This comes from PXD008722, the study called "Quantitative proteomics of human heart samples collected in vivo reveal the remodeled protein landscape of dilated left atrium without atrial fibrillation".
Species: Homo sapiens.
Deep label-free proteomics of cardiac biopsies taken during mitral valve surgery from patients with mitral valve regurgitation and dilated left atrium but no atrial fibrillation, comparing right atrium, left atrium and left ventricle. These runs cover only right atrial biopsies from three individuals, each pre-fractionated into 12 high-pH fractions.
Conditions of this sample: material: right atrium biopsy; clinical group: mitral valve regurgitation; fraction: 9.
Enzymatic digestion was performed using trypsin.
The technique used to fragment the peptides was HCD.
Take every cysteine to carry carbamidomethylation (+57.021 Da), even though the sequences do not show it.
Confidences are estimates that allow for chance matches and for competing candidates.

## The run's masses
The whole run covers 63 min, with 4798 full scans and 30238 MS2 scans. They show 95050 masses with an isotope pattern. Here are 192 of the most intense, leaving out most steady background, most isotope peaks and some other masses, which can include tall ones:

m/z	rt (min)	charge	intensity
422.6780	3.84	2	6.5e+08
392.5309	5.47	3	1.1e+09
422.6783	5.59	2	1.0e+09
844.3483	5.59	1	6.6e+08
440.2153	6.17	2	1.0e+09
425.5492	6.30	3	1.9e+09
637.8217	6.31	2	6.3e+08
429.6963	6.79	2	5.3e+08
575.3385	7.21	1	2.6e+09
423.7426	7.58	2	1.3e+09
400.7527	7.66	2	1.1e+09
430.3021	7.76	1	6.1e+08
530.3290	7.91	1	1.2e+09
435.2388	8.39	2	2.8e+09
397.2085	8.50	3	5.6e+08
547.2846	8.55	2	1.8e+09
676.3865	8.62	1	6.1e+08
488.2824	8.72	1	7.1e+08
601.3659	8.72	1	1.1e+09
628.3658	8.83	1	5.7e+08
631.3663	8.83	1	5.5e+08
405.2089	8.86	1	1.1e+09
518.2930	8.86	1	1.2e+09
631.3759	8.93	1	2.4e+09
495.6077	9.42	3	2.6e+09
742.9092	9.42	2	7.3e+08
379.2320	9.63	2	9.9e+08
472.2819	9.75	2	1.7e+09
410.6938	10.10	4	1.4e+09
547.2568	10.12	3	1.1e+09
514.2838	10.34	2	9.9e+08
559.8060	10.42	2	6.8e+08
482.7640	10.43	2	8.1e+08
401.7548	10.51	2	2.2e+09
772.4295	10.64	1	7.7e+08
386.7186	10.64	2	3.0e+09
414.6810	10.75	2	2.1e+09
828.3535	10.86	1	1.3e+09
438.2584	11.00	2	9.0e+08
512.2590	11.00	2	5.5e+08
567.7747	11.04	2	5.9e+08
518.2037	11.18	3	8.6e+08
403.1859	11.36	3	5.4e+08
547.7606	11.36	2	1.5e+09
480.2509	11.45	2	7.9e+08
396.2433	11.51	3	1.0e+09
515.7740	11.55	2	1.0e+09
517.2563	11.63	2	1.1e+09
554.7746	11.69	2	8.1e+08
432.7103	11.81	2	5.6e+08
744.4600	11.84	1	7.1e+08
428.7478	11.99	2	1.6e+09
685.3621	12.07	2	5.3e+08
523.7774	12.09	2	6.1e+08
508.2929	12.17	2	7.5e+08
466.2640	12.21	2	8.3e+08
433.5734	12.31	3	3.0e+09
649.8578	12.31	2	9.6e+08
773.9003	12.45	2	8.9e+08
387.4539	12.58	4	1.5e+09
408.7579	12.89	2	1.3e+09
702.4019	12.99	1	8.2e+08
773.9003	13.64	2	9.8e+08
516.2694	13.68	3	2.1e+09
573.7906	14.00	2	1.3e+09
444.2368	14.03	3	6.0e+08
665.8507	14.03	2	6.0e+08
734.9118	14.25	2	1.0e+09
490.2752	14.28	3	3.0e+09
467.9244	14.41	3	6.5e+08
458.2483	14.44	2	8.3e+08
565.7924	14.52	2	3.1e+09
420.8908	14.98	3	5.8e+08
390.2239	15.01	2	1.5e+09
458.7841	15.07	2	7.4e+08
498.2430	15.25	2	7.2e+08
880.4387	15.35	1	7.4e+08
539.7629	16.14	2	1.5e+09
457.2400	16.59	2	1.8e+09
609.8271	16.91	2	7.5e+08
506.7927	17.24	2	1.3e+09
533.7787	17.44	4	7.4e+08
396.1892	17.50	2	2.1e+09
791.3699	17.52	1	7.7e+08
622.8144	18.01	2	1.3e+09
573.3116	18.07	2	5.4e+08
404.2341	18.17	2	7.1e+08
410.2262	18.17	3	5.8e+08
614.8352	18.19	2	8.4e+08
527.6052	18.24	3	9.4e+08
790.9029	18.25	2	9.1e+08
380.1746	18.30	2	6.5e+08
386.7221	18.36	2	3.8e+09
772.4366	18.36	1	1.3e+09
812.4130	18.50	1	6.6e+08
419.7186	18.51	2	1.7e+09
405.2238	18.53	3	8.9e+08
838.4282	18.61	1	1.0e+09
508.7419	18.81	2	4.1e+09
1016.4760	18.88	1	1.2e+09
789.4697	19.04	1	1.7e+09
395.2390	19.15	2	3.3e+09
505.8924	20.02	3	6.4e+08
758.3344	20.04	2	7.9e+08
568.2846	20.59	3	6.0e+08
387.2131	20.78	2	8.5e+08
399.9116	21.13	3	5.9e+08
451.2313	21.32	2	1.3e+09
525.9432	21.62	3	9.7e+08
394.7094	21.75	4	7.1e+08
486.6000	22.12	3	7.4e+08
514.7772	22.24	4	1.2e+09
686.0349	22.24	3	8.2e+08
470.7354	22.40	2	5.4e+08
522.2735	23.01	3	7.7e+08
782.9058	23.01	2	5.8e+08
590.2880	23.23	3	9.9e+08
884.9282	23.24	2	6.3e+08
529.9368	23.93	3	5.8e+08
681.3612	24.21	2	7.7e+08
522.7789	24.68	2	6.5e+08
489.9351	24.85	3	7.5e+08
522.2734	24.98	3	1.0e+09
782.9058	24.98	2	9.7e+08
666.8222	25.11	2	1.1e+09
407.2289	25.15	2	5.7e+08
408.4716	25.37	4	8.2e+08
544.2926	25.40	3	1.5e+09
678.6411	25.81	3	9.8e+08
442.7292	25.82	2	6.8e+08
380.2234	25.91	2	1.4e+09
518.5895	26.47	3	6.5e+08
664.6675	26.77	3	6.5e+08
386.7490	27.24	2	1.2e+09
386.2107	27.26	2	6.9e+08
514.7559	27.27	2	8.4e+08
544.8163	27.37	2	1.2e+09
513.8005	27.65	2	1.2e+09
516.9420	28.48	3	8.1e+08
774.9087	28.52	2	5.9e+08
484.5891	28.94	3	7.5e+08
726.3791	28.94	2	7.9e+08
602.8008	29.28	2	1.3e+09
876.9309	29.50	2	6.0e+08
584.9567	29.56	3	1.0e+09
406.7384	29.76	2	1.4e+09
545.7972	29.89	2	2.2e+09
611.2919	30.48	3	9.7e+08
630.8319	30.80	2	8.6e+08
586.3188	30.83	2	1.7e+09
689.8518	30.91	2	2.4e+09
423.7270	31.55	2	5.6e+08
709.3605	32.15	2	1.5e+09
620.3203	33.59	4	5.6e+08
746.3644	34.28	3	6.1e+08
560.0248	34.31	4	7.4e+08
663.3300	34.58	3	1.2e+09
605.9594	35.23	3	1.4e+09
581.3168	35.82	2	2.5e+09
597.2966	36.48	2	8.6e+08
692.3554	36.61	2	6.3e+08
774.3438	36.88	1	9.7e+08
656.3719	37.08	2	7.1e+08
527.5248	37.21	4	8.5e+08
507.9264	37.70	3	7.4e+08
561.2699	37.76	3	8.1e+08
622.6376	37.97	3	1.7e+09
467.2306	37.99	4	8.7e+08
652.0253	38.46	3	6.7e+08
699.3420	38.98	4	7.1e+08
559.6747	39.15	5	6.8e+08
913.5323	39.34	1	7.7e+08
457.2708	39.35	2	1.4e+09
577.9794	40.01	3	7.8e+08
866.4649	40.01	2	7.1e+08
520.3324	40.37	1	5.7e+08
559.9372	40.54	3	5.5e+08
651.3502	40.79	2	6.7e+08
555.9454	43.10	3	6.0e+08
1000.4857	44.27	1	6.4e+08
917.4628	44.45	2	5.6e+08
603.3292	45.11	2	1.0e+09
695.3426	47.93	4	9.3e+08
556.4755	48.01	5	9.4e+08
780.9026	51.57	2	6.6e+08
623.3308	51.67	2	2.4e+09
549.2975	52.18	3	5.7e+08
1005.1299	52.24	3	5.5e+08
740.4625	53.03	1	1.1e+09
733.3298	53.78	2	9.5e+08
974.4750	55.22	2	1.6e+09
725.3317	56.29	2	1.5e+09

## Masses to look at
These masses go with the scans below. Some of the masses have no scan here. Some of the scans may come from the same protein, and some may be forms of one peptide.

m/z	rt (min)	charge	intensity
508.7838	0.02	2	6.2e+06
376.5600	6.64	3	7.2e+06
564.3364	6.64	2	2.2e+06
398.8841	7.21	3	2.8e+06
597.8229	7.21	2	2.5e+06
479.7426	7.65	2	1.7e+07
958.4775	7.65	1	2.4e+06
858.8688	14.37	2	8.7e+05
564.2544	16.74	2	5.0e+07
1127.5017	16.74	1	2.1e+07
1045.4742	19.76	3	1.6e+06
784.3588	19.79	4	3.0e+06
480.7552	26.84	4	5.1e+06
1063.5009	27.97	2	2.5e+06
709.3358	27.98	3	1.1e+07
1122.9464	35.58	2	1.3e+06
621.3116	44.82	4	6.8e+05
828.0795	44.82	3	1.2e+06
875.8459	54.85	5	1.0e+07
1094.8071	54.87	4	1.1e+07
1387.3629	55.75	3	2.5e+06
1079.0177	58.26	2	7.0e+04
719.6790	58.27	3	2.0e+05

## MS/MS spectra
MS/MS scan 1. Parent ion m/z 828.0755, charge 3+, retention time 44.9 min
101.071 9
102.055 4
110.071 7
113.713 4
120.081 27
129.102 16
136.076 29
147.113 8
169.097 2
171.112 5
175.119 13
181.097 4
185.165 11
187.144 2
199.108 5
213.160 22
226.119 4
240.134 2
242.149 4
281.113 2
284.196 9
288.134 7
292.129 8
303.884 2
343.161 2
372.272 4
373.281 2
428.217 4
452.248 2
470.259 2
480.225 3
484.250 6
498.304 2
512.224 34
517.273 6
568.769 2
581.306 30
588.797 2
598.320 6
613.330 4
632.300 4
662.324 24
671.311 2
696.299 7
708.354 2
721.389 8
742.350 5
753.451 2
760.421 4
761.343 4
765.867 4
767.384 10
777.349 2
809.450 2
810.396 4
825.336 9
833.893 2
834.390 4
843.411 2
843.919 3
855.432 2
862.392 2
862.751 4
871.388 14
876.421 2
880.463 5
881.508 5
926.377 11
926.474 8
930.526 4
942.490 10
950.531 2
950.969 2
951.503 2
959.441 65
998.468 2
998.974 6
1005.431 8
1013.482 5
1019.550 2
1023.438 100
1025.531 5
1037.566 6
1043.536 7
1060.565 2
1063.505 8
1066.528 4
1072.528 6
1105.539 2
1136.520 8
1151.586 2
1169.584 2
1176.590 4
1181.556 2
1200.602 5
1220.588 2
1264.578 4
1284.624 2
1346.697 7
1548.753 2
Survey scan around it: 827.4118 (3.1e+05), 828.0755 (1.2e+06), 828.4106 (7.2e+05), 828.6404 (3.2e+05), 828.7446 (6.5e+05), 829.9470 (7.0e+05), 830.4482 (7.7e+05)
Possible peptides:
- VLAPASTLQSSYQIPTEN(+0.98)SM(+15.99)TAR, probability 90%
Fragment assignments:
* 175.119 = y_1+
* 696.299 = y_6+
* 825.336 = y_7+
* 926.377 = y_8+
* 1023.438 = y_9+
* 512.224 = y_9++
* 1136.520 = y_10+
* 568.769 = y_10++
* 1264.578 = y_11+
* 213.160 = b_2+
* 284.196 = b_3+
* 753.451 = b_8+
* 881.508 = b_9+
* 1346.697 = b_13+
* 517.273 = y_5-CH4SO+
* 632.300 = y_6-CH4SO+
* 761.343 = y_7-CH4SO+
* 862.392 = y_8-CH4SO+
* 959.441 = y_9-CH4SO+
* 1005.431 = y_9-H2O+
* 480.225 = y_9-CH4SO++
* 1072.528 = y_10-CH4SO+
* 950.531 = b_10-H2O+
* 951.503 = b_10-NH3+
* 1037.566 = b_11-H2O+
* 185.165 = a_2+
* 240.134 = int. APA
* 470.259 = int. PASTL
* 598.320 = int. PASTLQ
* 101.071 = immonium Q
* 102.055 = immonium E
* 136.076 = immonium Y

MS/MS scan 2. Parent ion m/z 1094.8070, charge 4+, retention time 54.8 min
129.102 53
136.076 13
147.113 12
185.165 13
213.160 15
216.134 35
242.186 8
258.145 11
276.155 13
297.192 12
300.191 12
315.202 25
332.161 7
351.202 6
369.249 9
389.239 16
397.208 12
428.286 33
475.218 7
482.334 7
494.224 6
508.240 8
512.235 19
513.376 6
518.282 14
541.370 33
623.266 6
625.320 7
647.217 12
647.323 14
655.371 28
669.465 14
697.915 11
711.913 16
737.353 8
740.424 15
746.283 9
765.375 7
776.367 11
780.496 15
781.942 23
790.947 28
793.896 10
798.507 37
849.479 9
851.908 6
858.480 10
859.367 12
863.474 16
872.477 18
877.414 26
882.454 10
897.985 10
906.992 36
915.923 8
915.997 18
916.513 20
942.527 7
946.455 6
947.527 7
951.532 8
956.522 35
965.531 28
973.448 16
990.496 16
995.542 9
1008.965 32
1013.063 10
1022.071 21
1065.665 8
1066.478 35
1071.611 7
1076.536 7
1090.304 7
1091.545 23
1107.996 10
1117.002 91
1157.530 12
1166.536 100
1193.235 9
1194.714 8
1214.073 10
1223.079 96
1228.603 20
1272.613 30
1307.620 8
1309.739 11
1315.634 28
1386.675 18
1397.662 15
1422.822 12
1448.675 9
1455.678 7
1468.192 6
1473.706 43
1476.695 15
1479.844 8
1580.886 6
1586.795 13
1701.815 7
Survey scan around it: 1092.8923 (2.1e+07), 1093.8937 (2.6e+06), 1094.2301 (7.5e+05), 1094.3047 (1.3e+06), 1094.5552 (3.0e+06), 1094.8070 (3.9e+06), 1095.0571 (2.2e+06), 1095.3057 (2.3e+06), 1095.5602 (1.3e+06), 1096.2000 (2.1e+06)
Possible peptides:
- SKVILKEPGLEDLGTYSVIVTDADEDISASHTLTEEELEK via the M+2 peak, probability 99%
Fragment assignments:
* 147.113 = y_1+
* 276.155 = y_2+
* 389.239 = y_3+
* 518.282 = y_4+
* 647.323 = y_5+
* 776.367 = y_6+
* 877.414 = y_7+
* 990.496 = y_8+
* 1091.545 = y_9+
* 1228.603 = y_10+
* 1315.634 = y_11+
* 1386.675 = y_12+
* 1473.706 = y_13+
* 737.353 = y_13++
* 1586.795 = y_14+
* 793.896 = y_14++
* 1701.815 = y_15+
* 973.448 = y_17++
* 1008.965 = y_18++
* 1066.478 = y_19++
* 1117.002 = y_20++
* 1166.536 = y_21++
* 1223.079 = y_22++
* 1272.613 = y_23++
* 1397.662 = y_25++
* 1476.695 = y_27++
* 216.134 = b_2+
* 315.202 = b_3+
* 428.286 = b_4+
* 541.370 = b_5+
* 669.465 = b_6+
* 798.507 = b_7+
* 1065.665 = b_10+
* 1194.714 = b_11+
* 1309.739 = b_12+
* 655.371 = b_12++
* 1422.822 = b_13+
* 711.913 = b_13++
* 1479.844 = b_14+
* 740.424 = b_14++
* 1580.886 = b_15+
* 790.947 = b_15++
* 872.477 = b_16++
* 915.997 = b_17++
* 965.531 = b_18++
* 1022.071 = b_19++
* 1071.611 = b_20++
* 129.102 = y_1-H2O+
* 258.145 = y_2-H2O+
* 1107.996 = y_20-H2O++
* 1157.530 = y_21-H2O++
* 1214.073 = y_22-H2O++
* 1307.620 = y_24-NH3++
* 1468.192 = y_27-NH3++
* 297.192 = b_3-H2O+
* 780.496 = b_7-H2O+
* 781.942 = b_15-H2O++
* 863.474 = b_16-H2O++
* 906.992 = b_17-H2O++
* 956.522 = b_18-H2O++
* 1013.063 = b_19-H2O++
* 513.376 = a_5+
* 185.165 = int. VI-CO
* 213.160 = int. VI
* 242.186 = int. LK
* 300.191 = int. SVI
* 397.208 = int. EPGL
* 512.235 = int. PGLED
* 625.320 = int. PGLEDL
* 136.076 = immonium Y

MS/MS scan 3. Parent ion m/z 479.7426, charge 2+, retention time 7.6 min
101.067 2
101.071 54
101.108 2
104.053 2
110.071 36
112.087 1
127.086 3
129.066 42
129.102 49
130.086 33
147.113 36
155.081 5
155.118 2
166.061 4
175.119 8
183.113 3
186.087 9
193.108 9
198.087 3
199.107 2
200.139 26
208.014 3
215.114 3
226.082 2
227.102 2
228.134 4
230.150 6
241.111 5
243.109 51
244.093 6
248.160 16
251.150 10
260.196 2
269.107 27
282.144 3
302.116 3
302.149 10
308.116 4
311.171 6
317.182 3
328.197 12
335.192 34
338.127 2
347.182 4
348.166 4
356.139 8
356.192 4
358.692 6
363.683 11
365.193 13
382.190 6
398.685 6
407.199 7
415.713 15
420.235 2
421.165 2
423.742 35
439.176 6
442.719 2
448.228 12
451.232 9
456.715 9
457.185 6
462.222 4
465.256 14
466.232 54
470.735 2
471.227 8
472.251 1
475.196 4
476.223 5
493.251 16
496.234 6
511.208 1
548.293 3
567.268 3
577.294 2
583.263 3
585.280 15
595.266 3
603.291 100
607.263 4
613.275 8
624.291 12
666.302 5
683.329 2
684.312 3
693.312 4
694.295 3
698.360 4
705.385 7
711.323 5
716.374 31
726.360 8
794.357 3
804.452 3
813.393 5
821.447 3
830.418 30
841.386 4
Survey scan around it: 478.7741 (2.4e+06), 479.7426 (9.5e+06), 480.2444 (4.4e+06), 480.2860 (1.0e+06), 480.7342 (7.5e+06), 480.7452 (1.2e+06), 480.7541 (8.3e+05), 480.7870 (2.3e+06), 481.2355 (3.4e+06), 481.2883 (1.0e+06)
Possible peptides:
- GANIHMSTK, probability 99%
Fragment assignments:
* 147.113 = y_1+
* 248.160 = y_2+
* 335.192 = y_3+
* 466.232 = y_4+
* 603.291 = y_5+
* 302.149 = y_5++
* 716.374 = y_6+
* 358.692 = y_6++
* 830.418 = y_7+
* 415.713 = y_7++
* 451.232 = y_8++
* 129.066 = b_2+
* 243.109 = b_3+
* 356.192 = b_4+
* 493.251 = b_5+
* 624.291 = b_6+
* 711.323 = b_7+
* 129.102 = y_1-H2O+
* 130.086 = y_1-NH3+
* 230.150 = y_2-H2O+
* 317.182 = y_3-H2O+
* 585.280 = y_5-H2O+
* 698.360 = y_6-H2O+
* 813.393 = y_7-NH3+
* 407.199 = y_7-NH3++
* 442.719 = y_8-NH3++
* 226.082 = b_3-NH3+
* 476.223 = b_5-NH3+
* 607.263 = b_6-NH3+
* 693.312 = b_7-H2O+
* 694.295 = b_7-NH3+
* 794.357 = b_8-H2O+
* 101.071 = a_2+
* 215.114 = a_3+
* 328.197 = a_4+
* 465.256 = a_5+
* 683.329 = a_7+
* 470.735 = precursor-H2O++
* 471.227 = precursor-NH3++
* 186.087 = int. AN
* 200.139 = int. NI-CO
* 228.134 = int. NI
* 241.111 = int. HM-CO
* 251.150 = int. IH
* 269.107 = int. HM
* 338.127 = int. HMS-H2O
* 356.139 = int. HMS
* 365.193 = int. NIH
* 382.190 = int. IHM
* 457.185 = int. HMST
* 496.234 = int. NIHM
* 101.108 = immonium K
* 104.053 = immonium M
* 110.071 = immonium H

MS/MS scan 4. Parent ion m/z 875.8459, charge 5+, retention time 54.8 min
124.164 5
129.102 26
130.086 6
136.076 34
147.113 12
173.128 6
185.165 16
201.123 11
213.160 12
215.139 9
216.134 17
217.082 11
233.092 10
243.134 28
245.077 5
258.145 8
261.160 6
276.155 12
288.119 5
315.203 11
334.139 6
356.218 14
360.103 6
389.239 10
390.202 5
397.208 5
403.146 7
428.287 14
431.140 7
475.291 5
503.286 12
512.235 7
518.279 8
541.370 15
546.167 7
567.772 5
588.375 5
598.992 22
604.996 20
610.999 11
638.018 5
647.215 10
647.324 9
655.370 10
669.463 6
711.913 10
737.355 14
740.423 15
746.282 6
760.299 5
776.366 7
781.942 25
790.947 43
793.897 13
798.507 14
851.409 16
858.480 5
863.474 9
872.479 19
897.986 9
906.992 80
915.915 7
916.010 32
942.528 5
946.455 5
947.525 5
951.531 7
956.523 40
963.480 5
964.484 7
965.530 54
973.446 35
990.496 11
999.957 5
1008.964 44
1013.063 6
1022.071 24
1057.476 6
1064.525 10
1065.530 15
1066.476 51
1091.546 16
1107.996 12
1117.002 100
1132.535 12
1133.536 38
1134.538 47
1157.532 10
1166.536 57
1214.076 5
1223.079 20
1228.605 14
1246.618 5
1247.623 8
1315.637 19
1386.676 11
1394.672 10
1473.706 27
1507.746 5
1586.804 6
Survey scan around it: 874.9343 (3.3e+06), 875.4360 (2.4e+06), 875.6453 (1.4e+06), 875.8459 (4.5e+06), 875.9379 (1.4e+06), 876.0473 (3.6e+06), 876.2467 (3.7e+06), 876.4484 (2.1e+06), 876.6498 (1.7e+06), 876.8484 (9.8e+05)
Possible peptides:
- SKVILKEPGLEDLGTYSVIVTDADEDISASHTLTEEELEK via the M+1 peak, probability 99%
Fragment assignments:
* 147.113 = y_1+
* 276.155 = y_2+
* 389.239 = y_3+
* 518.279 = y_4+
* 647.324 = y_5+
* 776.366 = y_6+
* 990.496 = y_8+
* 1091.546 = y_9+
* 1228.605 = y_10+
* 1315.637 = y_11+
* 1386.676 = y_12+
* 1473.706 = y_13+
* 737.355 = y_13++
* 793.897 = y_14++
* 851.409 = y_15++
* 973.446 = y_17++
* 1008.964 = y_18++
* 1066.476 = y_19++
* 1117.002 = y_20++
* 1166.536 = y_21++
* 1223.079 = y_22++
* 216.134 = b_2+
* 315.203 = b_3+
* 428.287 = b_4+
* 541.370 = b_5+
* 669.463 = b_6+
* 798.507 = b_7+
* 655.370 = b_12++
* 711.913 = b_13++
* 740.423 = b_14++
* 790.947 = b_15++
* 872.479 = b_16++
* 610.999 = b_17+++
* 965.530 = b_18++
* 1022.071 = b_19++
* 129.102 = y_1-H2O+
* 130.086 = y_1-NH3+
* 258.145 = y_2-H2O+
* 999.957 = y_18-H2O++
* 1057.476 = y_19-H2O++
* 1107.996 = y_20-H2O++
* 1157.532 = y_21-H2O++
* 1214.076 = y_22-H2O++
* 781.942 = b_15-H2O++
* 863.474 = b_16-H2O++
* 906.992 = b_17-H2O++
* 956.523 = b_18-H2O++
* 1013.063 = b_19-H2O++
* 173.128 = int. VT-CO
* 185.165 = int. VI-CO
* 201.123 = int. VT
* 213.160 = int. VI
* 215.139 = int. TL
* 217.082 = int. TD
* 243.134 = int. LE
* 245.077 = int. ED
* 288.119 = int. TDA
* 360.103 = int. DED
* 397.208 = int. EPGL
* 403.146 = int. TDAD
* 431.140 = int. DADE
* 512.235 = int. PGLED
* 136.076 = immonium Y

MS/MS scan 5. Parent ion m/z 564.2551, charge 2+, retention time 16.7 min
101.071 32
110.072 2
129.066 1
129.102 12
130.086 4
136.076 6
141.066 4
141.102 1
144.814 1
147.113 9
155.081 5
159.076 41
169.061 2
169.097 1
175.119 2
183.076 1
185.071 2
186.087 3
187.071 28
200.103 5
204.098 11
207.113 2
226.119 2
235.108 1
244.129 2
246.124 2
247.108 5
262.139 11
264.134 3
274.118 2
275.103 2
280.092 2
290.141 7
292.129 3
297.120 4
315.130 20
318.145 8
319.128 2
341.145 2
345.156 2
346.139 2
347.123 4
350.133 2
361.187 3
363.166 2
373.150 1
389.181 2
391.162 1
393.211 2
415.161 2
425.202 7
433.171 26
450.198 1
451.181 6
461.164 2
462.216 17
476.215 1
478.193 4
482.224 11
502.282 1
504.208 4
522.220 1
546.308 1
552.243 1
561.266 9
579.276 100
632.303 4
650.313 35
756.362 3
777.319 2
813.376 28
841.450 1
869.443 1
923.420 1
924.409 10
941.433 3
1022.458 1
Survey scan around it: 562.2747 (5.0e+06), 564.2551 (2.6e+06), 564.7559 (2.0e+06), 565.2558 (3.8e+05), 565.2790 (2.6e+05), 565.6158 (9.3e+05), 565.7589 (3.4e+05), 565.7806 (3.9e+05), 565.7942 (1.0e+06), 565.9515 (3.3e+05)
Possible peptides:
- DAQYAPGYDK, probability 99%
Fragment assignments:
* 147.113 = y_1+
* 262.139 = y_2+
* 425.202 = y_3+
* 482.224 = y_4+
* 579.276 = y_5+
* 290.141 = y_5++
* 650.313 = y_6+
* 813.376 = y_7+
* 941.433 = y_8+
* 187.071 = b_2+
* 315.130 = b_3+
* 478.193 = b_4+
* 129.102 = y_1-H2O+
* 130.086 = y_1-NH3+
* 244.129 = y_2-H2O+
* 561.266 = y_5-H2O+
* 632.303 = y_6-H2O+
* 923.420 = y_8-H2O+
* 924.409 = y_8-NH3+
* 462.216 = y_8-H2O++
* 169.061 = b_2-H2O+
* 297.120 = b_3-H2O+
* 461.164 = b_4-NH3+
* 159.076 = a_2+
* 450.198 = a_4+
* 141.102 = int. AP-CO
* 155.081 = int. PG
* 169.097 = int. AP
* 200.103 = int. AQ
* 207.113 = int. YA-CO
* 226.119 = int. APG
* 235.108 = int. YA
* 264.134 = int. QY-CO
* 292.129 = int. QY
* 318.145 = int. PGY
* 363.166 = int. AQY
* 389.181 = int. YAPG
* 433.171 = int. PGYD
* 101.071 = immonium Q
* 136.076 = immonium Y

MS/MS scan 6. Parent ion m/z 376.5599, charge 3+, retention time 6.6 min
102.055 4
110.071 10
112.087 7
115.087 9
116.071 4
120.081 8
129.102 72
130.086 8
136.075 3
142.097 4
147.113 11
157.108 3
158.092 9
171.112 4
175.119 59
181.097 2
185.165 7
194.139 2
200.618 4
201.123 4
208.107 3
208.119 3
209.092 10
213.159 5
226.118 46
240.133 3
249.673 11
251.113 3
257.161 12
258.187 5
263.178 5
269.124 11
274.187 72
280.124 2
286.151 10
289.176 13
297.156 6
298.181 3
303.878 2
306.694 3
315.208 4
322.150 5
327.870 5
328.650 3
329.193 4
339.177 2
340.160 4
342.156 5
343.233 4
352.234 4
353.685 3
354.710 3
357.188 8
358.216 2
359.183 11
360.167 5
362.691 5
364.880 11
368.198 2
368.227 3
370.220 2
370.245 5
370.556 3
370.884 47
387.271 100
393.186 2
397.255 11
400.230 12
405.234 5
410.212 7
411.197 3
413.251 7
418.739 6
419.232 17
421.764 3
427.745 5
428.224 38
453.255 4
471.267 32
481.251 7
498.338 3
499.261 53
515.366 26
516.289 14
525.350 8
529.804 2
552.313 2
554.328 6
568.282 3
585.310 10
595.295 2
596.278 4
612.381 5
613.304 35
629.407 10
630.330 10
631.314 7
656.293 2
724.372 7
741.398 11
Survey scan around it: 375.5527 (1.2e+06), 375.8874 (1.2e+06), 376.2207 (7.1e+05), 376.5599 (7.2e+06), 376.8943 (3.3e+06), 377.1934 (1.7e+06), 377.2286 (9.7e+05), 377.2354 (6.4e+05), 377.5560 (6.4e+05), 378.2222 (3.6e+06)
Possible peptides:
- ERAAANKLVR, probability 99%
Fragment assignments:
* 175.119 = y_1+
* 274.187 = y_2+
* 387.271 = y_3+
* 194.139 = y_3++
* 515.366 = y_4+
* 258.187 = y_4++
* 629.407 = y_5+
* 315.208 = y_5++
* 421.764 = y_8++
* 286.151 = b_2+
* 357.188 = b_3+
* 428.224 = b_4+
* 499.261 = b_5+
* 613.304 = b_6+
* 741.398 = b_7+
* 427.745 = b_8++
* 157.108 = y_1-H2O+
* 158.092 = y_1-NH3+
* 257.161 = y_2-NH3+
* 370.245 = y_3-NH3+
* 498.338 = y_4-NH3+
* 249.673 = y_4-NH3++
* 612.381 = y_5-NH3+
* 306.694 = y_5-NH3++
* 413.251 = y_8-NH3++
* 269.124 = b_2-NH3+
* 339.177 = b_3-H2O+
* 340.160 = b_3-NH3+
* 410.212 = b_4-H2O+
* 411.197 = b_4-NH3+
* 481.251 = b_5-H2O+
* 595.295 = b_6-H2O+
* 596.278 = b_6-NH3+
* 724.372 = b_7-NH3+
* 362.691 = b_7-NH3++
* 418.739 = b_8-H2O++
* 419.232 = b_8-NH3++
* 102.055 = a_1+
* 329.193 = a_3+
* 400.230 = a_4+
* 471.267 = a_5+
* 585.310 = a_6+
* 370.556 = precursor-H2O+++
* 370.884 = precursor-NH3+++
* 185.165 = int. LV-CO
* 213.159 = int. LV
* 370.220 = int. RAAA
* 112.087 = immonium R-NH3

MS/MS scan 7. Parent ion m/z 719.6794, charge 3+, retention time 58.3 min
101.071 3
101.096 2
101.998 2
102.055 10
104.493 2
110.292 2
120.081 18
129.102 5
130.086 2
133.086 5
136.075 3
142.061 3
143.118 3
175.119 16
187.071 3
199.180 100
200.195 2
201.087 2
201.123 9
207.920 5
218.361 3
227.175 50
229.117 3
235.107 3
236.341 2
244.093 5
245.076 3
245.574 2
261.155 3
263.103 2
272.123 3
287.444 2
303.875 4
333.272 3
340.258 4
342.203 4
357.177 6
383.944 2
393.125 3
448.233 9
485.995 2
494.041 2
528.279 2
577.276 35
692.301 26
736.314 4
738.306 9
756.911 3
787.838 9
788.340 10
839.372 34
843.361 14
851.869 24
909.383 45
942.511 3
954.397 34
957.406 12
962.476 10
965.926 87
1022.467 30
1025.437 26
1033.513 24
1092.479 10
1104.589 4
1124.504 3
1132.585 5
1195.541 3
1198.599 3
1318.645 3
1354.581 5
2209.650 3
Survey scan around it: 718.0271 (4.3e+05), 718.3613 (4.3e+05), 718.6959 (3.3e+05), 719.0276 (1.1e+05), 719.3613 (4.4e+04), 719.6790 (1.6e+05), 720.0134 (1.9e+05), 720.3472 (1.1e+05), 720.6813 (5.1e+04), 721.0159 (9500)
Possible peptides:
- ILLDQVEEAVADFDECIR plus a sodium ion in place of a proton (+21.982 Da), site not determined, probability 90%
Fragment assignments:
* 175.119 = y_1+
* 448.233 = y_3+
* 577.276 = y_4+
* 692.301 = y_5+
* 839.372 = y_6+
* 954.397 = y_7+
* 1025.437 = y_8+
* 1124.504 = y_9+
* 1195.541 = y_10+
* 738.306 = y_12++
* 787.838 = y_13++
* 851.869 = y_14++
* 909.383 = y_15++
* 965.926 = y_16++
* 1022.467 = y_17++
* 227.175 = b_2+
* 340.258 = b_3+
* 962.476 = b_8+
* 1033.513 = b_9+
* 1132.585 = b_10+
* 1318.645 = b_12+
* 843.361 = y_14-NH3++
* 957.406 = y_16-NH3++
* 199.180 = a_2+
* 1104.589 = a_10+
* 187.071 = int. AD
* 201.087 = int. EA
* 201.123 = int. LD-CO
* 229.117 = int. LD
* 235.107 = int. DF-CO
* 244.093 = int. DQ
* 245.076 = int. DE
* 263.103 = int. DF
* 342.203 = int. LLD
* 357.177 = int. LDQ
* 101.071 = immonium Q
* 102.055 = immonium E
* 120.081 = immonium F
* 788.340 = y_13++ 13C

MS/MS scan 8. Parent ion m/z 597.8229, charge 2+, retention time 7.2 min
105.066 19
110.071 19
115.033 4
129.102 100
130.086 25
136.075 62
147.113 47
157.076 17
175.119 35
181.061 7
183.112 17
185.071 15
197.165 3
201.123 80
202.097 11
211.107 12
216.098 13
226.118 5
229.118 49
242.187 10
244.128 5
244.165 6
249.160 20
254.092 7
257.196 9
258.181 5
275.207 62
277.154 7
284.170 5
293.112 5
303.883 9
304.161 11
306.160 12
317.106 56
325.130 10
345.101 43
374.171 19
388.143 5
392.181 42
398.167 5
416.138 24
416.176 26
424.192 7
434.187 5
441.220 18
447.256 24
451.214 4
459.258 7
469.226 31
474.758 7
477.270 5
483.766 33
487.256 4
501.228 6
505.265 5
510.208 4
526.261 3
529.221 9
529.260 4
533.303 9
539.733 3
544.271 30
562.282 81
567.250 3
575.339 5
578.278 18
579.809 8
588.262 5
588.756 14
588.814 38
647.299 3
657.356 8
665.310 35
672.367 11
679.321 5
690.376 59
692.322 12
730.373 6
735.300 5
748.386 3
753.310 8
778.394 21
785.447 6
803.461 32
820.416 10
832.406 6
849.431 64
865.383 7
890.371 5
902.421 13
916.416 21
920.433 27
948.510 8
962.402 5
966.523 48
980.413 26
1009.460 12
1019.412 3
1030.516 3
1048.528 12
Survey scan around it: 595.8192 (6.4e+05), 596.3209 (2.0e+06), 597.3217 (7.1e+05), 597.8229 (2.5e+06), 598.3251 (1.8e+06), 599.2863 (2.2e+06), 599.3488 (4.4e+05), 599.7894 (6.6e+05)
Possible peptides:
- EVYIKN(+0.98)GDKK, probability 99%
Fragment assignments:
* 147.113 = y_1+
* 275.207 = y_2+
* 447.256 = y_4+
* 562.282 = y_5+
* 690.376 = y_6+
* 803.461 = y_7+
* 966.523 = y_8+
* 483.766 = y_8++
* 533.303 = y_9++
* 229.118 = b_2+
* 392.181 = b_3+
* 505.265 = b_4+
* 748.386 = b_6+
* 920.433 = b_8+
* 1048.528 = b_9+
* 129.102 = y_1-H2O+
* 130.086 = y_1-NH3+
* 257.196 = y_2-H2O+
* 258.181 = y_2-NH3+
* 544.271 = y_5-H2O+
* 672.367 = y_6-H2O+
* 785.447 = y_7-H2O+
* 948.510 = y_8-H2O+
* 474.758 = y_8-H2O++
* 211.107 = b_2-H2O+
* 374.171 = b_3-H2O+
* 487.256 = b_4-H2O+
* 730.373 = b_6-H2O+
* 902.421 = b_8-H2O+
* 1030.516 = b_9-H2O+
* 201.123 = a_2+
* 477.270 = a_4+
* 588.814 = precursor-H2O++
* 242.187 = int. IK
* 244.128 = int. KN(+0.98)
* 249.160 = int. YI-CO
* 277.154 = int. YI
* 416.176 = int. KN(+0.98)GD
* 136.075 = immonium Y

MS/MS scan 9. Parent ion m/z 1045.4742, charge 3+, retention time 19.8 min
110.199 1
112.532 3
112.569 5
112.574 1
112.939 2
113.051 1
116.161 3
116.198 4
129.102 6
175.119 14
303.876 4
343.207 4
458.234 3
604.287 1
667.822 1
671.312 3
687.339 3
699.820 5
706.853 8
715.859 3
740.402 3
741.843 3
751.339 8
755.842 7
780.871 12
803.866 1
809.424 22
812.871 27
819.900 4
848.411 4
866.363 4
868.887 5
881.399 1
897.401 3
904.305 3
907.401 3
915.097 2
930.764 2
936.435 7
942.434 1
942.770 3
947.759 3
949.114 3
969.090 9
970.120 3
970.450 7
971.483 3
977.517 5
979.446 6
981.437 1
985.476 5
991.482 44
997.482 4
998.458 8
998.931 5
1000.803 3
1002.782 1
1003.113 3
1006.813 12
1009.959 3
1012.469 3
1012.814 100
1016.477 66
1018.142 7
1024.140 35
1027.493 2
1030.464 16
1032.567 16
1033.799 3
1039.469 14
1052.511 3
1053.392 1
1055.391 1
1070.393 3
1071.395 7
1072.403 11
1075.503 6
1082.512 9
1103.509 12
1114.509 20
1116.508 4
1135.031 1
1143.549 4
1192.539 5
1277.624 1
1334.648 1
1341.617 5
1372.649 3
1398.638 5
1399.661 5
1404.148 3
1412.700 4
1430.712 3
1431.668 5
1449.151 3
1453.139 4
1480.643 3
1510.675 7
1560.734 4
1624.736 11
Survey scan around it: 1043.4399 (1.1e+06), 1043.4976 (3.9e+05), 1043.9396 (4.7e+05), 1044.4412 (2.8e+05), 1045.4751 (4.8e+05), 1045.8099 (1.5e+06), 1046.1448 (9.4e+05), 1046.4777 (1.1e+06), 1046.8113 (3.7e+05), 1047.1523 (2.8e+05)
Possible peptides:
- KTPEGRAS(+79.97)PAPGSGHPEGPGAHLDM(+15.99)NSLDR, probability 90%
Fragment assignments:
* 175.119 = y_1+
* 751.339 = y_6+
* 866.363 = y_7+
* 979.446 = y_8+
* 1116.508 = y_9+
* 1341.617 = y_12+
* 671.312 = y_12++
* 1398.638 = y_13+
* 699.820 = y_13++
* 1624.736 = y_15+
* 812.871 = y_15++
* 881.399 = y_16++
* 1030.464 = y_20++
* 1114.509 = y_22++
* 1453.139 = y_28++
* 969.090 = y_28+++
* 740.402 = b_7+
* 907.401 = b_8+
* 1510.675 = b_15+
* 755.842 = b_15++
* 868.887 = b_17++
* 897.401 = b_18++
* 1009.959 = b_21++
* 1135.031 = b_23++
* 1192.539 = b_24++
* 1480.643 = b_29++
* 687.339 = y_6-CH4SO+
* 1052.511 = y_9-CH4SO+
* 1277.624 = y_12-CH4SO+
* 1334.648 = y_13-CH4SO+
* 667.822 = y_13-CH4SO++
* 1560.734 = y_15-CH4SO+
* 780.871 = y_15-CH4SO++
* 803.866 = y_15-H2O++
* 998.458 = y_20-CH4SO++
* 1082.512 = y_22-CH4SO++
* 1404.148 = y_28-H3PO4++
* 809.424 = b_8-H3PO4+
* 977.517 = b_10-H3PO4+
* 1412.700 = b_15-H3PO4+
* 706.853 = b_15-H3PO4++
* 819.900 = b_17-H3PO4++
* 848.411 = b_18-H3PO4++
* 1143.549 = b_24-H3PO4++
* 1431.668 = b_29-H3PO4++
* 1012.814 = precursor-H3PO4+++
* 1024.140 = precursor-CH4SO+++
* 1039.469 = precursor-H2O+++

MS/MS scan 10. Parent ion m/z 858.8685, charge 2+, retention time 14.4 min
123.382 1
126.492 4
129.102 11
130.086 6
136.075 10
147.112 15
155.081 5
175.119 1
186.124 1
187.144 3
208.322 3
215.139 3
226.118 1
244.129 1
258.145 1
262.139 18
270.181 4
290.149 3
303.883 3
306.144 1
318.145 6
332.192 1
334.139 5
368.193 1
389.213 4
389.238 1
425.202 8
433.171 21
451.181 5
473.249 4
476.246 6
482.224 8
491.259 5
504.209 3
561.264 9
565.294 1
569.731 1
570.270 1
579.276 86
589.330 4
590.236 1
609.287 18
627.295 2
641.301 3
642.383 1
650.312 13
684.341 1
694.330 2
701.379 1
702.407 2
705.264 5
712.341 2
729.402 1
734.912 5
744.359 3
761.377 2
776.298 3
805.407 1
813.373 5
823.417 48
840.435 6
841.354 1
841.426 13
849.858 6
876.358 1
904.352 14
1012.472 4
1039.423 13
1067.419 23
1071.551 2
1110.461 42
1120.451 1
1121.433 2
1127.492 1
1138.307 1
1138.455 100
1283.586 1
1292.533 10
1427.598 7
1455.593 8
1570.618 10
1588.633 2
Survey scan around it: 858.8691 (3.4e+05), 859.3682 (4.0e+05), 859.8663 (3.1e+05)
Against scan 5, this peptide measures about 589.23 Da heavier. Recurring here: that scan's y_1+, y_2+, y_3+, y_4+, y_5+, y_6+ and y_7+. Moved by the same mass: that scan's b_2+ to 776.298 (b_7+ here), b_3+ to 904.352 (b_8+ here), b_4+ to 1067.419 (b_9+ here).
Possible peptides:
- GSCERDAQYAPGYDK, probability 99%
Fragment assignments:
* 147.112 = y_1+
* 262.139 = y_2+
* 425.202 = y_3+
* 482.224 = y_4+
* 579.276 = y_5+
* 650.312 = y_6+
* 813.373 = y_7+
* 1012.472 = y_9+
* 1127.492 = y_10+
* 590.236 = b_5+
* 705.264 = b_6+
* 776.298 = b_7+
* 904.352 = b_8+
* 1067.419 = b_9+
* 1138.455 = b_10+
* 569.731 = b_10++
* 1292.533 = b_12+
* 1455.593 = b_13+
* 1570.618 = b_14+
* 129.102 = y_1-H2O+
* 130.086 = y_1-NH3+
* 244.129 = y_2-H2O+
* 561.264 = y_5-H2O+
* 1120.451 = b_10-H2O+
* 1121.433 = b_10-NH3+
* 876.358 = a_8+
* 1039.423 = a_9+
* 1110.461 = a_10+
* 1427.598 = a_13+
* 849.858 = precursor-H2O++
* 155.081 = int. PG
* 226.118 = int. APG
* 318.145 = int. PGY
* 433.171 = int. PGYD
* 136.075 = immonium Y

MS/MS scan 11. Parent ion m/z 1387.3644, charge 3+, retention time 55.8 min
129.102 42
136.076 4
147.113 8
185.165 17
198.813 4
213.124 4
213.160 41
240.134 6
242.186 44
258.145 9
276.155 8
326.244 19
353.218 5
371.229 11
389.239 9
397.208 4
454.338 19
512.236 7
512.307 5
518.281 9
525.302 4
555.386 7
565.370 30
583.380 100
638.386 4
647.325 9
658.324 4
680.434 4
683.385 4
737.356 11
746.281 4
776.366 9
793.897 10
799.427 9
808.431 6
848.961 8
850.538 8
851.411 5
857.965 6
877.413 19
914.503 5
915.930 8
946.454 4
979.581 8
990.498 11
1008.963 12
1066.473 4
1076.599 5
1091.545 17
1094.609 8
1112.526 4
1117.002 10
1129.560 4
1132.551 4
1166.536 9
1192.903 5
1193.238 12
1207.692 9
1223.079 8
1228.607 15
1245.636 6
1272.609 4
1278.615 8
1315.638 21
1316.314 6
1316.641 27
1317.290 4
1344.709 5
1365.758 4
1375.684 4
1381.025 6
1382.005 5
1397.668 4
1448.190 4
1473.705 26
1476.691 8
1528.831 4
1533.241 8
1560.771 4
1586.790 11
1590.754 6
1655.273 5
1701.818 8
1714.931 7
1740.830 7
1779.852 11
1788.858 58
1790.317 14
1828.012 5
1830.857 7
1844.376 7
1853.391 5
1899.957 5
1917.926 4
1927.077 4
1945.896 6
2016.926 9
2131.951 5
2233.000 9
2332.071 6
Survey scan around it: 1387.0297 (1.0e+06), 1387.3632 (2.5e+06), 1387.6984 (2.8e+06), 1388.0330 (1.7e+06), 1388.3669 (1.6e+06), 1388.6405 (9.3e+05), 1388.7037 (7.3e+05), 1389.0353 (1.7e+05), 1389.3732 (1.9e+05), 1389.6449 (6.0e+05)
Possible peptides:
- VILKEPGLEDLGTYSVIVTDADEDISASHTLTEEELEK via the M+1 peak, probability 99%
Fragment assignments:
* 147.113 = y_1+
* 276.155 = y_2+
* 389.239 = y_3+
* 518.281 = y_4+
* 647.325 = y_5+
* 776.366 = y_6+
* 877.413 = y_7+
* 990.498 = y_8+
* 1091.545 = y_9+
* 1228.607 = y_10+
* 1315.638 = y_11+
* 658.324 = y_11++
* 1473.705 = y_13+
* 737.356 = y_13++
* 1586.790 = y_14+
* 793.897 = y_14++
* 1701.818 = y_15+
* 851.411 = y_15++
* 1830.857 = y_16+
* 915.930 = y_16++
* 1945.896 = y_17+
* 2016.926 = y_18+
* 1008.963 = y_18++
* 2131.951 = y_19+
* 1066.473 = y_19++
* 2233.000 = y_20+
* 1117.002 = y_20++
* 2332.071 = y_21+
* 1166.536 = y_21++
* 1223.079 = y_22++
* 1272.609 = y_23++
* 1397.668 = y_25++
* 1448.190 = y_26++
* 1476.691 = y_27++
* 1533.241 = y_28++
* 1590.754 = y_29++
* 1655.273 = y_30++
* 1788.858 = y_33++
* 1278.615 = y_35+++
* 1316.314 = y_36+++
* 213.160 = b_2+
* 326.244 = b_3+
* 454.338 = b_4+
* 583.380 = b_5+
* 680.434 = b_6+
* 850.538 = b_8+
* 979.581 = b_9+
* 1094.609 = b_10+
* 1207.692 = b_11+
* 1365.758 = b_13+
* 683.385 = b_13++
* 1528.831 = b_14+
* 808.431 = b_15++
* 1714.931 = b_16+
* 857.965 = b_16++
* 1828.012 = b_17+
* 914.503 = b_17++
* 1927.077 = b_18+
* 129.102 = y_1-H2O+
* 258.145 = y_2-H2O+
* 371.229 = y_3-H2O+
* 1779.852 = y_33-H2O++
* 1844.376 = y_34-H2O++
* 565.370 = b_5-H2O+
* 1076.599 = b_10-H2O+
* 799.427 = b_15-H2O++
* 848.961 = b_16-H2O++
* 185.165 = a_2+
* 555.386 = a_5+
* 1381.025 = precursor-H2O+++
* 242.186 = int. LK
* 397.208 = int. EPGL
* 512.236 = int. PGLED
* 136.076 = immonium Y
* 1316.641 = y_36+++ 13C

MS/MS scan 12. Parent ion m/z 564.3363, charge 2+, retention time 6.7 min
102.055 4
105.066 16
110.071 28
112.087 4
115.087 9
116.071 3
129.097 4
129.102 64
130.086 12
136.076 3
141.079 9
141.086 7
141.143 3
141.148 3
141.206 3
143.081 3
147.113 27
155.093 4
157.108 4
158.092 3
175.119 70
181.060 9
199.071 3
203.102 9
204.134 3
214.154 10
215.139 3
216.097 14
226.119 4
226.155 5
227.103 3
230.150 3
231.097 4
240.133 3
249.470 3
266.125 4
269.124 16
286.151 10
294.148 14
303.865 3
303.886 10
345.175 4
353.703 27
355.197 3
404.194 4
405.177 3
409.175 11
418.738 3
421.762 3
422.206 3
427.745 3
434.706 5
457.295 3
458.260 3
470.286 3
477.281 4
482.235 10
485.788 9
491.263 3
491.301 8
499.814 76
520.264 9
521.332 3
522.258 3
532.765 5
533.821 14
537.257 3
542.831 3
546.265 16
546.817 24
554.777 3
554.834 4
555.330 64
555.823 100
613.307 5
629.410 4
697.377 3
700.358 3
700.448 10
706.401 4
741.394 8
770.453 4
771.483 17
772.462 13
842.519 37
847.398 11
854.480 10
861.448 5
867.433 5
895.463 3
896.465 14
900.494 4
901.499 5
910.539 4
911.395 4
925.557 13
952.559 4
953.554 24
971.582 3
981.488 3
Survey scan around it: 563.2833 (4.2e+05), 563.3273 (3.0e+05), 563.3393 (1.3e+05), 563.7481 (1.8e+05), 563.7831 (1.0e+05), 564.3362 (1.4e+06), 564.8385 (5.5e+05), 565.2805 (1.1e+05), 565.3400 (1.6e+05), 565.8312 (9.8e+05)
The same neutral mass as scan 6, in a different charge state and at about the same time. Shared peaks include scan 6's b_2+, b_6+, b_7+, b_8++, y_1+, y_5+ and y_8++.
Possible peptides:
- ERAAANKLVR, probability 99%
Fragment assignments:
* 175.119 = y_1+
* 629.410 = y_5+
* 700.448 = y_6+
* 771.483 = y_7+
* 842.519 = y_8+
* 421.762 = y_8++
* 499.814 = y_9++
* 286.151 = b_2+
* 613.307 = b_6+
* 741.394 = b_7+
* 854.480 = b_8+
* 427.745 = b_8++
* 953.554 = b_9+
* 477.281 = b_9++
* 157.108 = y_1-H2O+
* 158.092 = y_1-NH3+
* 491.301 = y_9-NH3++
* 269.124 = b_2-NH3+
* 482.235 = b_5-NH3+
* 418.738 = b_8-H2O++
* 102.055 = a_1+
* 925.557 = a_9+
* 555.330 = precursor-H2O++
* 555.823 = precursor-NH3++
* 115.087 = int. AA-CO
* 143.081 = int. AA
* 112.087 = immonium R-NH3

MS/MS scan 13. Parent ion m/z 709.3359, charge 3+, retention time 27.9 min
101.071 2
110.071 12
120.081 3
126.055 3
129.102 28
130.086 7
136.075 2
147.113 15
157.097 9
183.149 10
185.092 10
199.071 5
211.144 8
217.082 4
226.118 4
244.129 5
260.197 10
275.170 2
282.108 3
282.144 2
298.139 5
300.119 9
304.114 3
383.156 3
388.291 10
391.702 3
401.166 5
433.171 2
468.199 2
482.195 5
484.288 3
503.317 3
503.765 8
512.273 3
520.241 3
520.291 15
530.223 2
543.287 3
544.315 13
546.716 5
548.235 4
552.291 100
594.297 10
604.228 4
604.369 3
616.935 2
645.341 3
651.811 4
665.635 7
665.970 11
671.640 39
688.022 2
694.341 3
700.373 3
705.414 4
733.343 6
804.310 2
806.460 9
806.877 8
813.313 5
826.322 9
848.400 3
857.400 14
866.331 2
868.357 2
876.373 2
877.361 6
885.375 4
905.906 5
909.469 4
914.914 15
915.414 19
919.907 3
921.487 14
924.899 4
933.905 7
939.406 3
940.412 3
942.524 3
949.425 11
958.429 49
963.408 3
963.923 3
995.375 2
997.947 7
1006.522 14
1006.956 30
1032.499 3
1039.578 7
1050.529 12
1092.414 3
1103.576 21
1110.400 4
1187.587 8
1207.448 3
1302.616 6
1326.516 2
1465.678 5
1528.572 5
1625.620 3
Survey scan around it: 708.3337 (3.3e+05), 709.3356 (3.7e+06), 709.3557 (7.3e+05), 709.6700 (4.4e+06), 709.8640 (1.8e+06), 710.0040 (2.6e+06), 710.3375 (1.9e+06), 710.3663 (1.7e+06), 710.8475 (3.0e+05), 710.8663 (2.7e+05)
Possible peptides:
- IPSDTFYDHEDTTTDKLK, probability 99%
Fragment assignments:
* 147.113 = y_1+
* 260.197 = y_2+
* 388.291 = y_3+
* 503.317 = y_4+
* 604.369 = y_5+
* 705.414 = y_6+
* 806.460 = y_7+
* 921.487 = y_8+
* 1050.529 = y_9+
* 1187.587 = y_10+
* 594.297 = y_10++
* 1302.616 = y_11+
* 651.811 = y_11++
* 1465.678 = y_12+
* 733.343 = y_12++
* 806.877 = y_13++
* 857.400 = y_14++
* 914.914 = y_15++
* 958.429 = y_16++
* 1006.956 = y_17++
* 671.640 = y_17+++
* 211.144 = b_2+
* 939.406 = b_8+
* 933.905 = b_16++
* 129.102 = y_1-H2O+
* 130.086 = y_1-NH3+
* 848.400 = y_14-H2O++
* 905.906 = y_15-H2O++
* 949.425 = y_16-H2O++
* 997.947 = y_17-H2O++
* 924.899 = b_16-H2O++
* 183.149 = a_2+
* 282.108 = int. PSD-H2O
* 300.119 = int. PSD
* 304.114 = int. SDT
* 401.166 = int. PSDT
* 548.235 = int. PSDTF
* 110.071 = immonium H
* 120.081 = immonium F
* 136.075 = immonium Y
* 915.414 = y_15++ 13C

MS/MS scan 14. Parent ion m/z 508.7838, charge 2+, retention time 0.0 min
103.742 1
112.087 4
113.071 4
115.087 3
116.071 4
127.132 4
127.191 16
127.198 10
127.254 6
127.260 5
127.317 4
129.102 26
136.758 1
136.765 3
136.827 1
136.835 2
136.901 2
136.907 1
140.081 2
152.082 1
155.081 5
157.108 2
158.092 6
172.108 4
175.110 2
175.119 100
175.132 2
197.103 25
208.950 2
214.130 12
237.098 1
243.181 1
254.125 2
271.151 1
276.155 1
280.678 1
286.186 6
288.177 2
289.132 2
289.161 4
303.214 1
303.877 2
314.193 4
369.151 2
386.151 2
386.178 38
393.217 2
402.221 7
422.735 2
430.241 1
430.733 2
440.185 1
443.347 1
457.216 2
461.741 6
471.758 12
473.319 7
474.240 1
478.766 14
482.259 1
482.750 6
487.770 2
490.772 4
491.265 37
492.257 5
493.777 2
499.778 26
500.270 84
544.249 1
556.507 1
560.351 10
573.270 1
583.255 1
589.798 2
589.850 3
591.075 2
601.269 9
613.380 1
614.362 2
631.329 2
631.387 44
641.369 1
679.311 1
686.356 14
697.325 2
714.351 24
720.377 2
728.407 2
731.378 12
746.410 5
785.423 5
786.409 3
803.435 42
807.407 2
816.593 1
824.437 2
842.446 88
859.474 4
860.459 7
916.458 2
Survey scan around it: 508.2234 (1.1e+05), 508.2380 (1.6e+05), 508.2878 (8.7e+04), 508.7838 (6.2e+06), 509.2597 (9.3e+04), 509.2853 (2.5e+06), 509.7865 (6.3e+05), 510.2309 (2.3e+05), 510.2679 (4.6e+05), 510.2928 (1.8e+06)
Possible peptides:
- GRGDASGLKR, probability 99%
Fragment assignments:
* 175.119 = y_1+
* 303.214 = y_2+
* 473.319 = y_4+
* 560.351 = y_5+
* 280.678 = y_5++
* 631.387 = y_6+
* 746.410 = y_7+
* 803.435 = y_8+
* 402.221 = y_8++
* 214.130 = b_2+
* 271.151 = b_3+
* 386.178 = b_4+
* 457.216 = b_5+
* 544.249 = b_6+
* 601.269 = b_7+
* 714.351 = b_8+
* 842.446 = b_9+
* 157.108 = y_1-H2O+
* 158.092 = y_1-NH3+
* 286.186 = y_2-NH3+
* 613.380 = y_6-H2O+
* 614.362 = y_6-NH3+
* 728.407 = y_7-H2O+
* 785.423 = y_8-H2O+
* 786.409 = y_8-NH3+
* 393.217 = y_8-H2O++
* 471.758 = y_9-NH3++
* 197.103 = b_2-NH3+
* 254.125 = b_3-NH3+
* 369.151 = b_4-NH3+
* 440.185 = b_5-NH3+
* 583.255 = b_7-H2O+
* 697.325 = b_8-NH3+
* 824.437 = b_9-H2O+
* 573.270 = a_7+
* 686.356 = a_8+
* 499.778 = precursor-H2O++
* 500.270 = precursor-NH3++
* 112.087 = immonium R-NH3

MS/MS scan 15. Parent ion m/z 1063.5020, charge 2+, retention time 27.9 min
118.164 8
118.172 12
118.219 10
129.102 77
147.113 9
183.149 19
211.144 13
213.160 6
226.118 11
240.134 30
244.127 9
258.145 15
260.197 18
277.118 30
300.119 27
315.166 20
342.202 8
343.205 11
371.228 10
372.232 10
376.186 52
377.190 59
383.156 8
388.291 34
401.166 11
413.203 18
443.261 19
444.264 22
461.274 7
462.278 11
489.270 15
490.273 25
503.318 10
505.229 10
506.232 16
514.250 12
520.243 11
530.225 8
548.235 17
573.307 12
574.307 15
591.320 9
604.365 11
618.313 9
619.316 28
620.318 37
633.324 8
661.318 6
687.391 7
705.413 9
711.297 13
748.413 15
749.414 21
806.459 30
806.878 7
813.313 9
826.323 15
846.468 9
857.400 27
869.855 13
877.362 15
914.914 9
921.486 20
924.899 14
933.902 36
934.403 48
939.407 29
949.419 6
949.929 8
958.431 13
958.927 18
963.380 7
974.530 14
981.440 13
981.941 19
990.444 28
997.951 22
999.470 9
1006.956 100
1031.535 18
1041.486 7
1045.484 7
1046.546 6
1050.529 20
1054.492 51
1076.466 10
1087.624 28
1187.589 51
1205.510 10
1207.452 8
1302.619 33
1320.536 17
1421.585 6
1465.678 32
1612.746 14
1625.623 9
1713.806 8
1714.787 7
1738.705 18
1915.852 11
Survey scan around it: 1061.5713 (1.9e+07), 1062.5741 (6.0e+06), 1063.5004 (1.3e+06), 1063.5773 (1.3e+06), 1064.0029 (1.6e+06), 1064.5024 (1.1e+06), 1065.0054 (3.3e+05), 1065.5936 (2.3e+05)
The same neutral mass as scan 13, at another charge and at about the same time. Recurring here: that scan's y_10+, y_11+, y_12+, y_13++, y_14++, y_15++, y_16++ and y_17++.
Possible peptides:
- IPSDTFYDHEDTTTDKLK, probability 99%
Fragment assignments:
* 147.113 = y_1+
* 260.197 = y_2+
* 388.291 = y_3+
* 503.318 = y_4+
* 604.365 = y_5+
* 705.413 = y_6+
* 806.459 = y_7+
* 921.486 = y_8+
* 1050.529 = y_9+
* 1187.589 = y_10+
* 1302.619 = y_11+
* 1465.678 = y_12+
* 1612.746 = y_13+
* 806.878 = y_13++
* 1713.806 = y_14+
* 857.400 = y_14++
* 914.914 = y_15++
* 1915.852 = y_16+
* 958.431 = y_16++
* 1006.956 = y_17++
* 211.144 = b_2+
* 413.203 = b_4+
* 514.250 = b_5+
* 661.318 = b_6+
* 939.407 = b_8+
* 1076.466 = b_9+
* 1205.510 = b_10+
* 1320.536 = b_11+
* 1421.585 = b_12+
* 711.297 = b_12++
* 1738.705 = b_15+
* 869.855 = b_15++
* 933.902 = b_16++
* 990.444 = b_17++
* 129.102 = y_1-H2O+
* 949.419 = y_16-H2O++
* 997.951 = y_17-H2O++
* 924.899 = b_16-H2O++
* 981.440 = b_17-H2O++
* 981.941 = b_17-NH3++
* 183.149 = a_2+
* 633.324 = a_6+
* 1054.492 = precursor-H2O++
* 244.127 = int. DK
* 300.119 = int. PSD
* 401.166 = int. PSDT
* 548.235 = int. PSDTF
* 934.403 = b_16++ 13C
* 958.927 = y_16++ 13C

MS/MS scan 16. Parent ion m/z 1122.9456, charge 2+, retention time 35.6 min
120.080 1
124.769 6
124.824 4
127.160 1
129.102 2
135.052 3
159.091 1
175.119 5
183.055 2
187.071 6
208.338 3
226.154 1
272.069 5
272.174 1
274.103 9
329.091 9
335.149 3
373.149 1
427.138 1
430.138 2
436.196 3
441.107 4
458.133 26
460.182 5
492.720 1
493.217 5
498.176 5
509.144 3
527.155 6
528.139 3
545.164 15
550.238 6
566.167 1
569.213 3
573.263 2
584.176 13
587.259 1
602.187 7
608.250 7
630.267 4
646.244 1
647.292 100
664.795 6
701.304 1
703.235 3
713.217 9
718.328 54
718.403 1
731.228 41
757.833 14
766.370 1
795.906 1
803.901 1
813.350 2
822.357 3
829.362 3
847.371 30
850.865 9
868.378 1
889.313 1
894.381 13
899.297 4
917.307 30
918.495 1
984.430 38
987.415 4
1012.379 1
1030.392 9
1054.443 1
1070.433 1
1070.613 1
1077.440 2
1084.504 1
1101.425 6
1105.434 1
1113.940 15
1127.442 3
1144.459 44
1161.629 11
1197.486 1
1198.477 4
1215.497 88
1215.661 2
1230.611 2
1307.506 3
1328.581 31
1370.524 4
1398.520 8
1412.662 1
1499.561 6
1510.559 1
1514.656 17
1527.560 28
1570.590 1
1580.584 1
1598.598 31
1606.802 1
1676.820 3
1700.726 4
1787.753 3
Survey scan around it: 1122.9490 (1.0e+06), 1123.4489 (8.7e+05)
Possible peptides:
- CQ(-17.03)GESGEWIACHEAPGGTCR, probability 90%
Fragment assignments:
* 175.119 = y_1+
* 335.149 = y_2+
* 436.196 = y_3+
* 493.217 = y_4+
* 550.238 = y_5+
* 647.292 = y_6+
* 718.328 = y_7+
* 847.371 = y_8+
* 984.430 = y_9+
* 1144.459 = y_10+
* 1215.497 = y_11+
* 608.250 = y_11++
* 1328.581 = y_12+
* 664.795 = y_12++
* 1514.656 = y_13+
* 757.833 = y_13++
* 822.357 = y_14++
* 1700.726 = y_15+
* 850.865 = y_15++
* 1787.753 = y_16+
* 894.381 = y_16++
* 987.415 = y_18++
* 272.069 = b_2+
* 329.091 = b_3+
* 458.133 = b_4+
* 545.164 = b_5+
* 602.187 = b_6+
* 731.228 = b_7+
* 917.307 = b_8+
* 1030.392 = b_9+
* 1101.425 = b_10+
* 1398.520 = b_12+
* 1527.560 = b_13+
* 1598.598 = b_14+
* 630.267 = y_6-NH3+
* 701.304 = y_7-NH3+
* 829.362 = y_8-H2O+
* 1127.442 = y_10-NH3+
* 1197.486 = y_11-H2O+
* 1198.477 = y_11-NH3+
* 813.350 = y_14-H2O++
* 441.107 = b_4-NH3+
* 527.155 = b_5-H2O+
* 528.139 = b_5-NH3+
* 584.176 = b_6-H2O+
* 713.217 = b_7-H2O+
* 899.297 = b_8-H2O+
* 1012.379 = b_9-H2O+
* 1580.584 = b_14-H2O+
* 430.138 = a_4+
* 703.235 = a_7+
* 889.313 = a_8+
* 1370.524 = a_12+
* 1499.561 = a_13+
* 1113.940 = precursor-H2O++
* 187.071 = int. GE
* 274.103 = int. GES
* 373.149 = int. GEW
* 427.138 = int. CHE
* 460.182 = int. SGEW
* 498.176 = int. ACHE
* 159.091 = immonium W

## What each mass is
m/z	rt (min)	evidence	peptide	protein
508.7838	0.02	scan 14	GRGDASGLKR	TOMM70
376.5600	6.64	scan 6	ERAAANKLVR	MYH10
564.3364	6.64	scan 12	ERAAANKLVR	MYH10
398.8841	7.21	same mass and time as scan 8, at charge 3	EVYIKN(+0.98)GDKK	CFB
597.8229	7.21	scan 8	EVYIKN(+0.98)GDKK	CFB
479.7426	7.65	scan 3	GANIHMSTK	ANK2
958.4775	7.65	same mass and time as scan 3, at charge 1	GANIHMSTK	ANK2
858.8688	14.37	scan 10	GSCERDAQYAPGYDK	CFB
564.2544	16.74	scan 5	DAQYAPGYDK	CFB
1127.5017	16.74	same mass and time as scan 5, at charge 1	DAQYAPGYDK	CFB
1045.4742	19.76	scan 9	KTPEGRAS(+79.97)PAPGSGHPEGPGAHLDM(+15.99)NSLDR	TOMM70
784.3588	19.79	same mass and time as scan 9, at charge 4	KTPEGRAS(+79.97)PAPGSGHPEGPGAHLDM(+15.99)NSLDR	TOMM70
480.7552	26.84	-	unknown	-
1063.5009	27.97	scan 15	IPSDTFYDHEDTTTDKLK	DAG1
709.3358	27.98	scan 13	IPSDTFYDHEDTTTDKLK	DAG1
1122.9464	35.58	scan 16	CQ(-17.03)GESGEWIACHEAPGGTCR	MYOM3
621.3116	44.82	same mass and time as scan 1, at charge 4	VLAPASTLQSSYQIPTEN(+0.98)SM(+15.99)TAR	DSG2
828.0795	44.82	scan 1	VLAPASTLQSSYQIPTEN(+0.98)SM(+15.99)TAR	DSG2
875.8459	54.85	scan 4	SKVILKEPGLEDLGTYSVIVTDADEDISASHTLTEEELEK via the M+1 peak	MYOM3
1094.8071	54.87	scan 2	SKVILKEPGLEDLGTYSVIVTDADEDISASHTLTEEELEK via the M+2 peak	MYOM3
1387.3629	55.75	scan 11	VILKEPGLEDLGTYSVIVTDADEDISASHTLTEEELEK via the M+1 peak	MYOM3
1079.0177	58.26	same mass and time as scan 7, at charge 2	ILLDQVEEAVADFDECIR with a sodium ion in place of a proton (+21.982 Da) (unlocalised)	TOMM70
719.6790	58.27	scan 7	ILLDQVEEAVADFDECIR, carrying a sodium ion in place of a proton (+21.982 Da) at an undetermined site	TOMM70

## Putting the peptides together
- Scans 2, 4, 11 and 16: 3 peptides of Myomesin-3 (MYOM3, Q5VTT5). These scans cover residues 412-431 and 954-993 of its 1437 residues.
- Scans 5, 8 and 10: 3 peptides of Complement factor B (CFB, P00751). These scans cover residues 644-668 of its 764 residues.
- Scans 7, 9 and 14: 3 peptides of Mitochondrial import receptor subunit TOM70 (TOMM70, O94826). These scans cover residues 70-79, 84-113 and 412-429 of its 608 residues.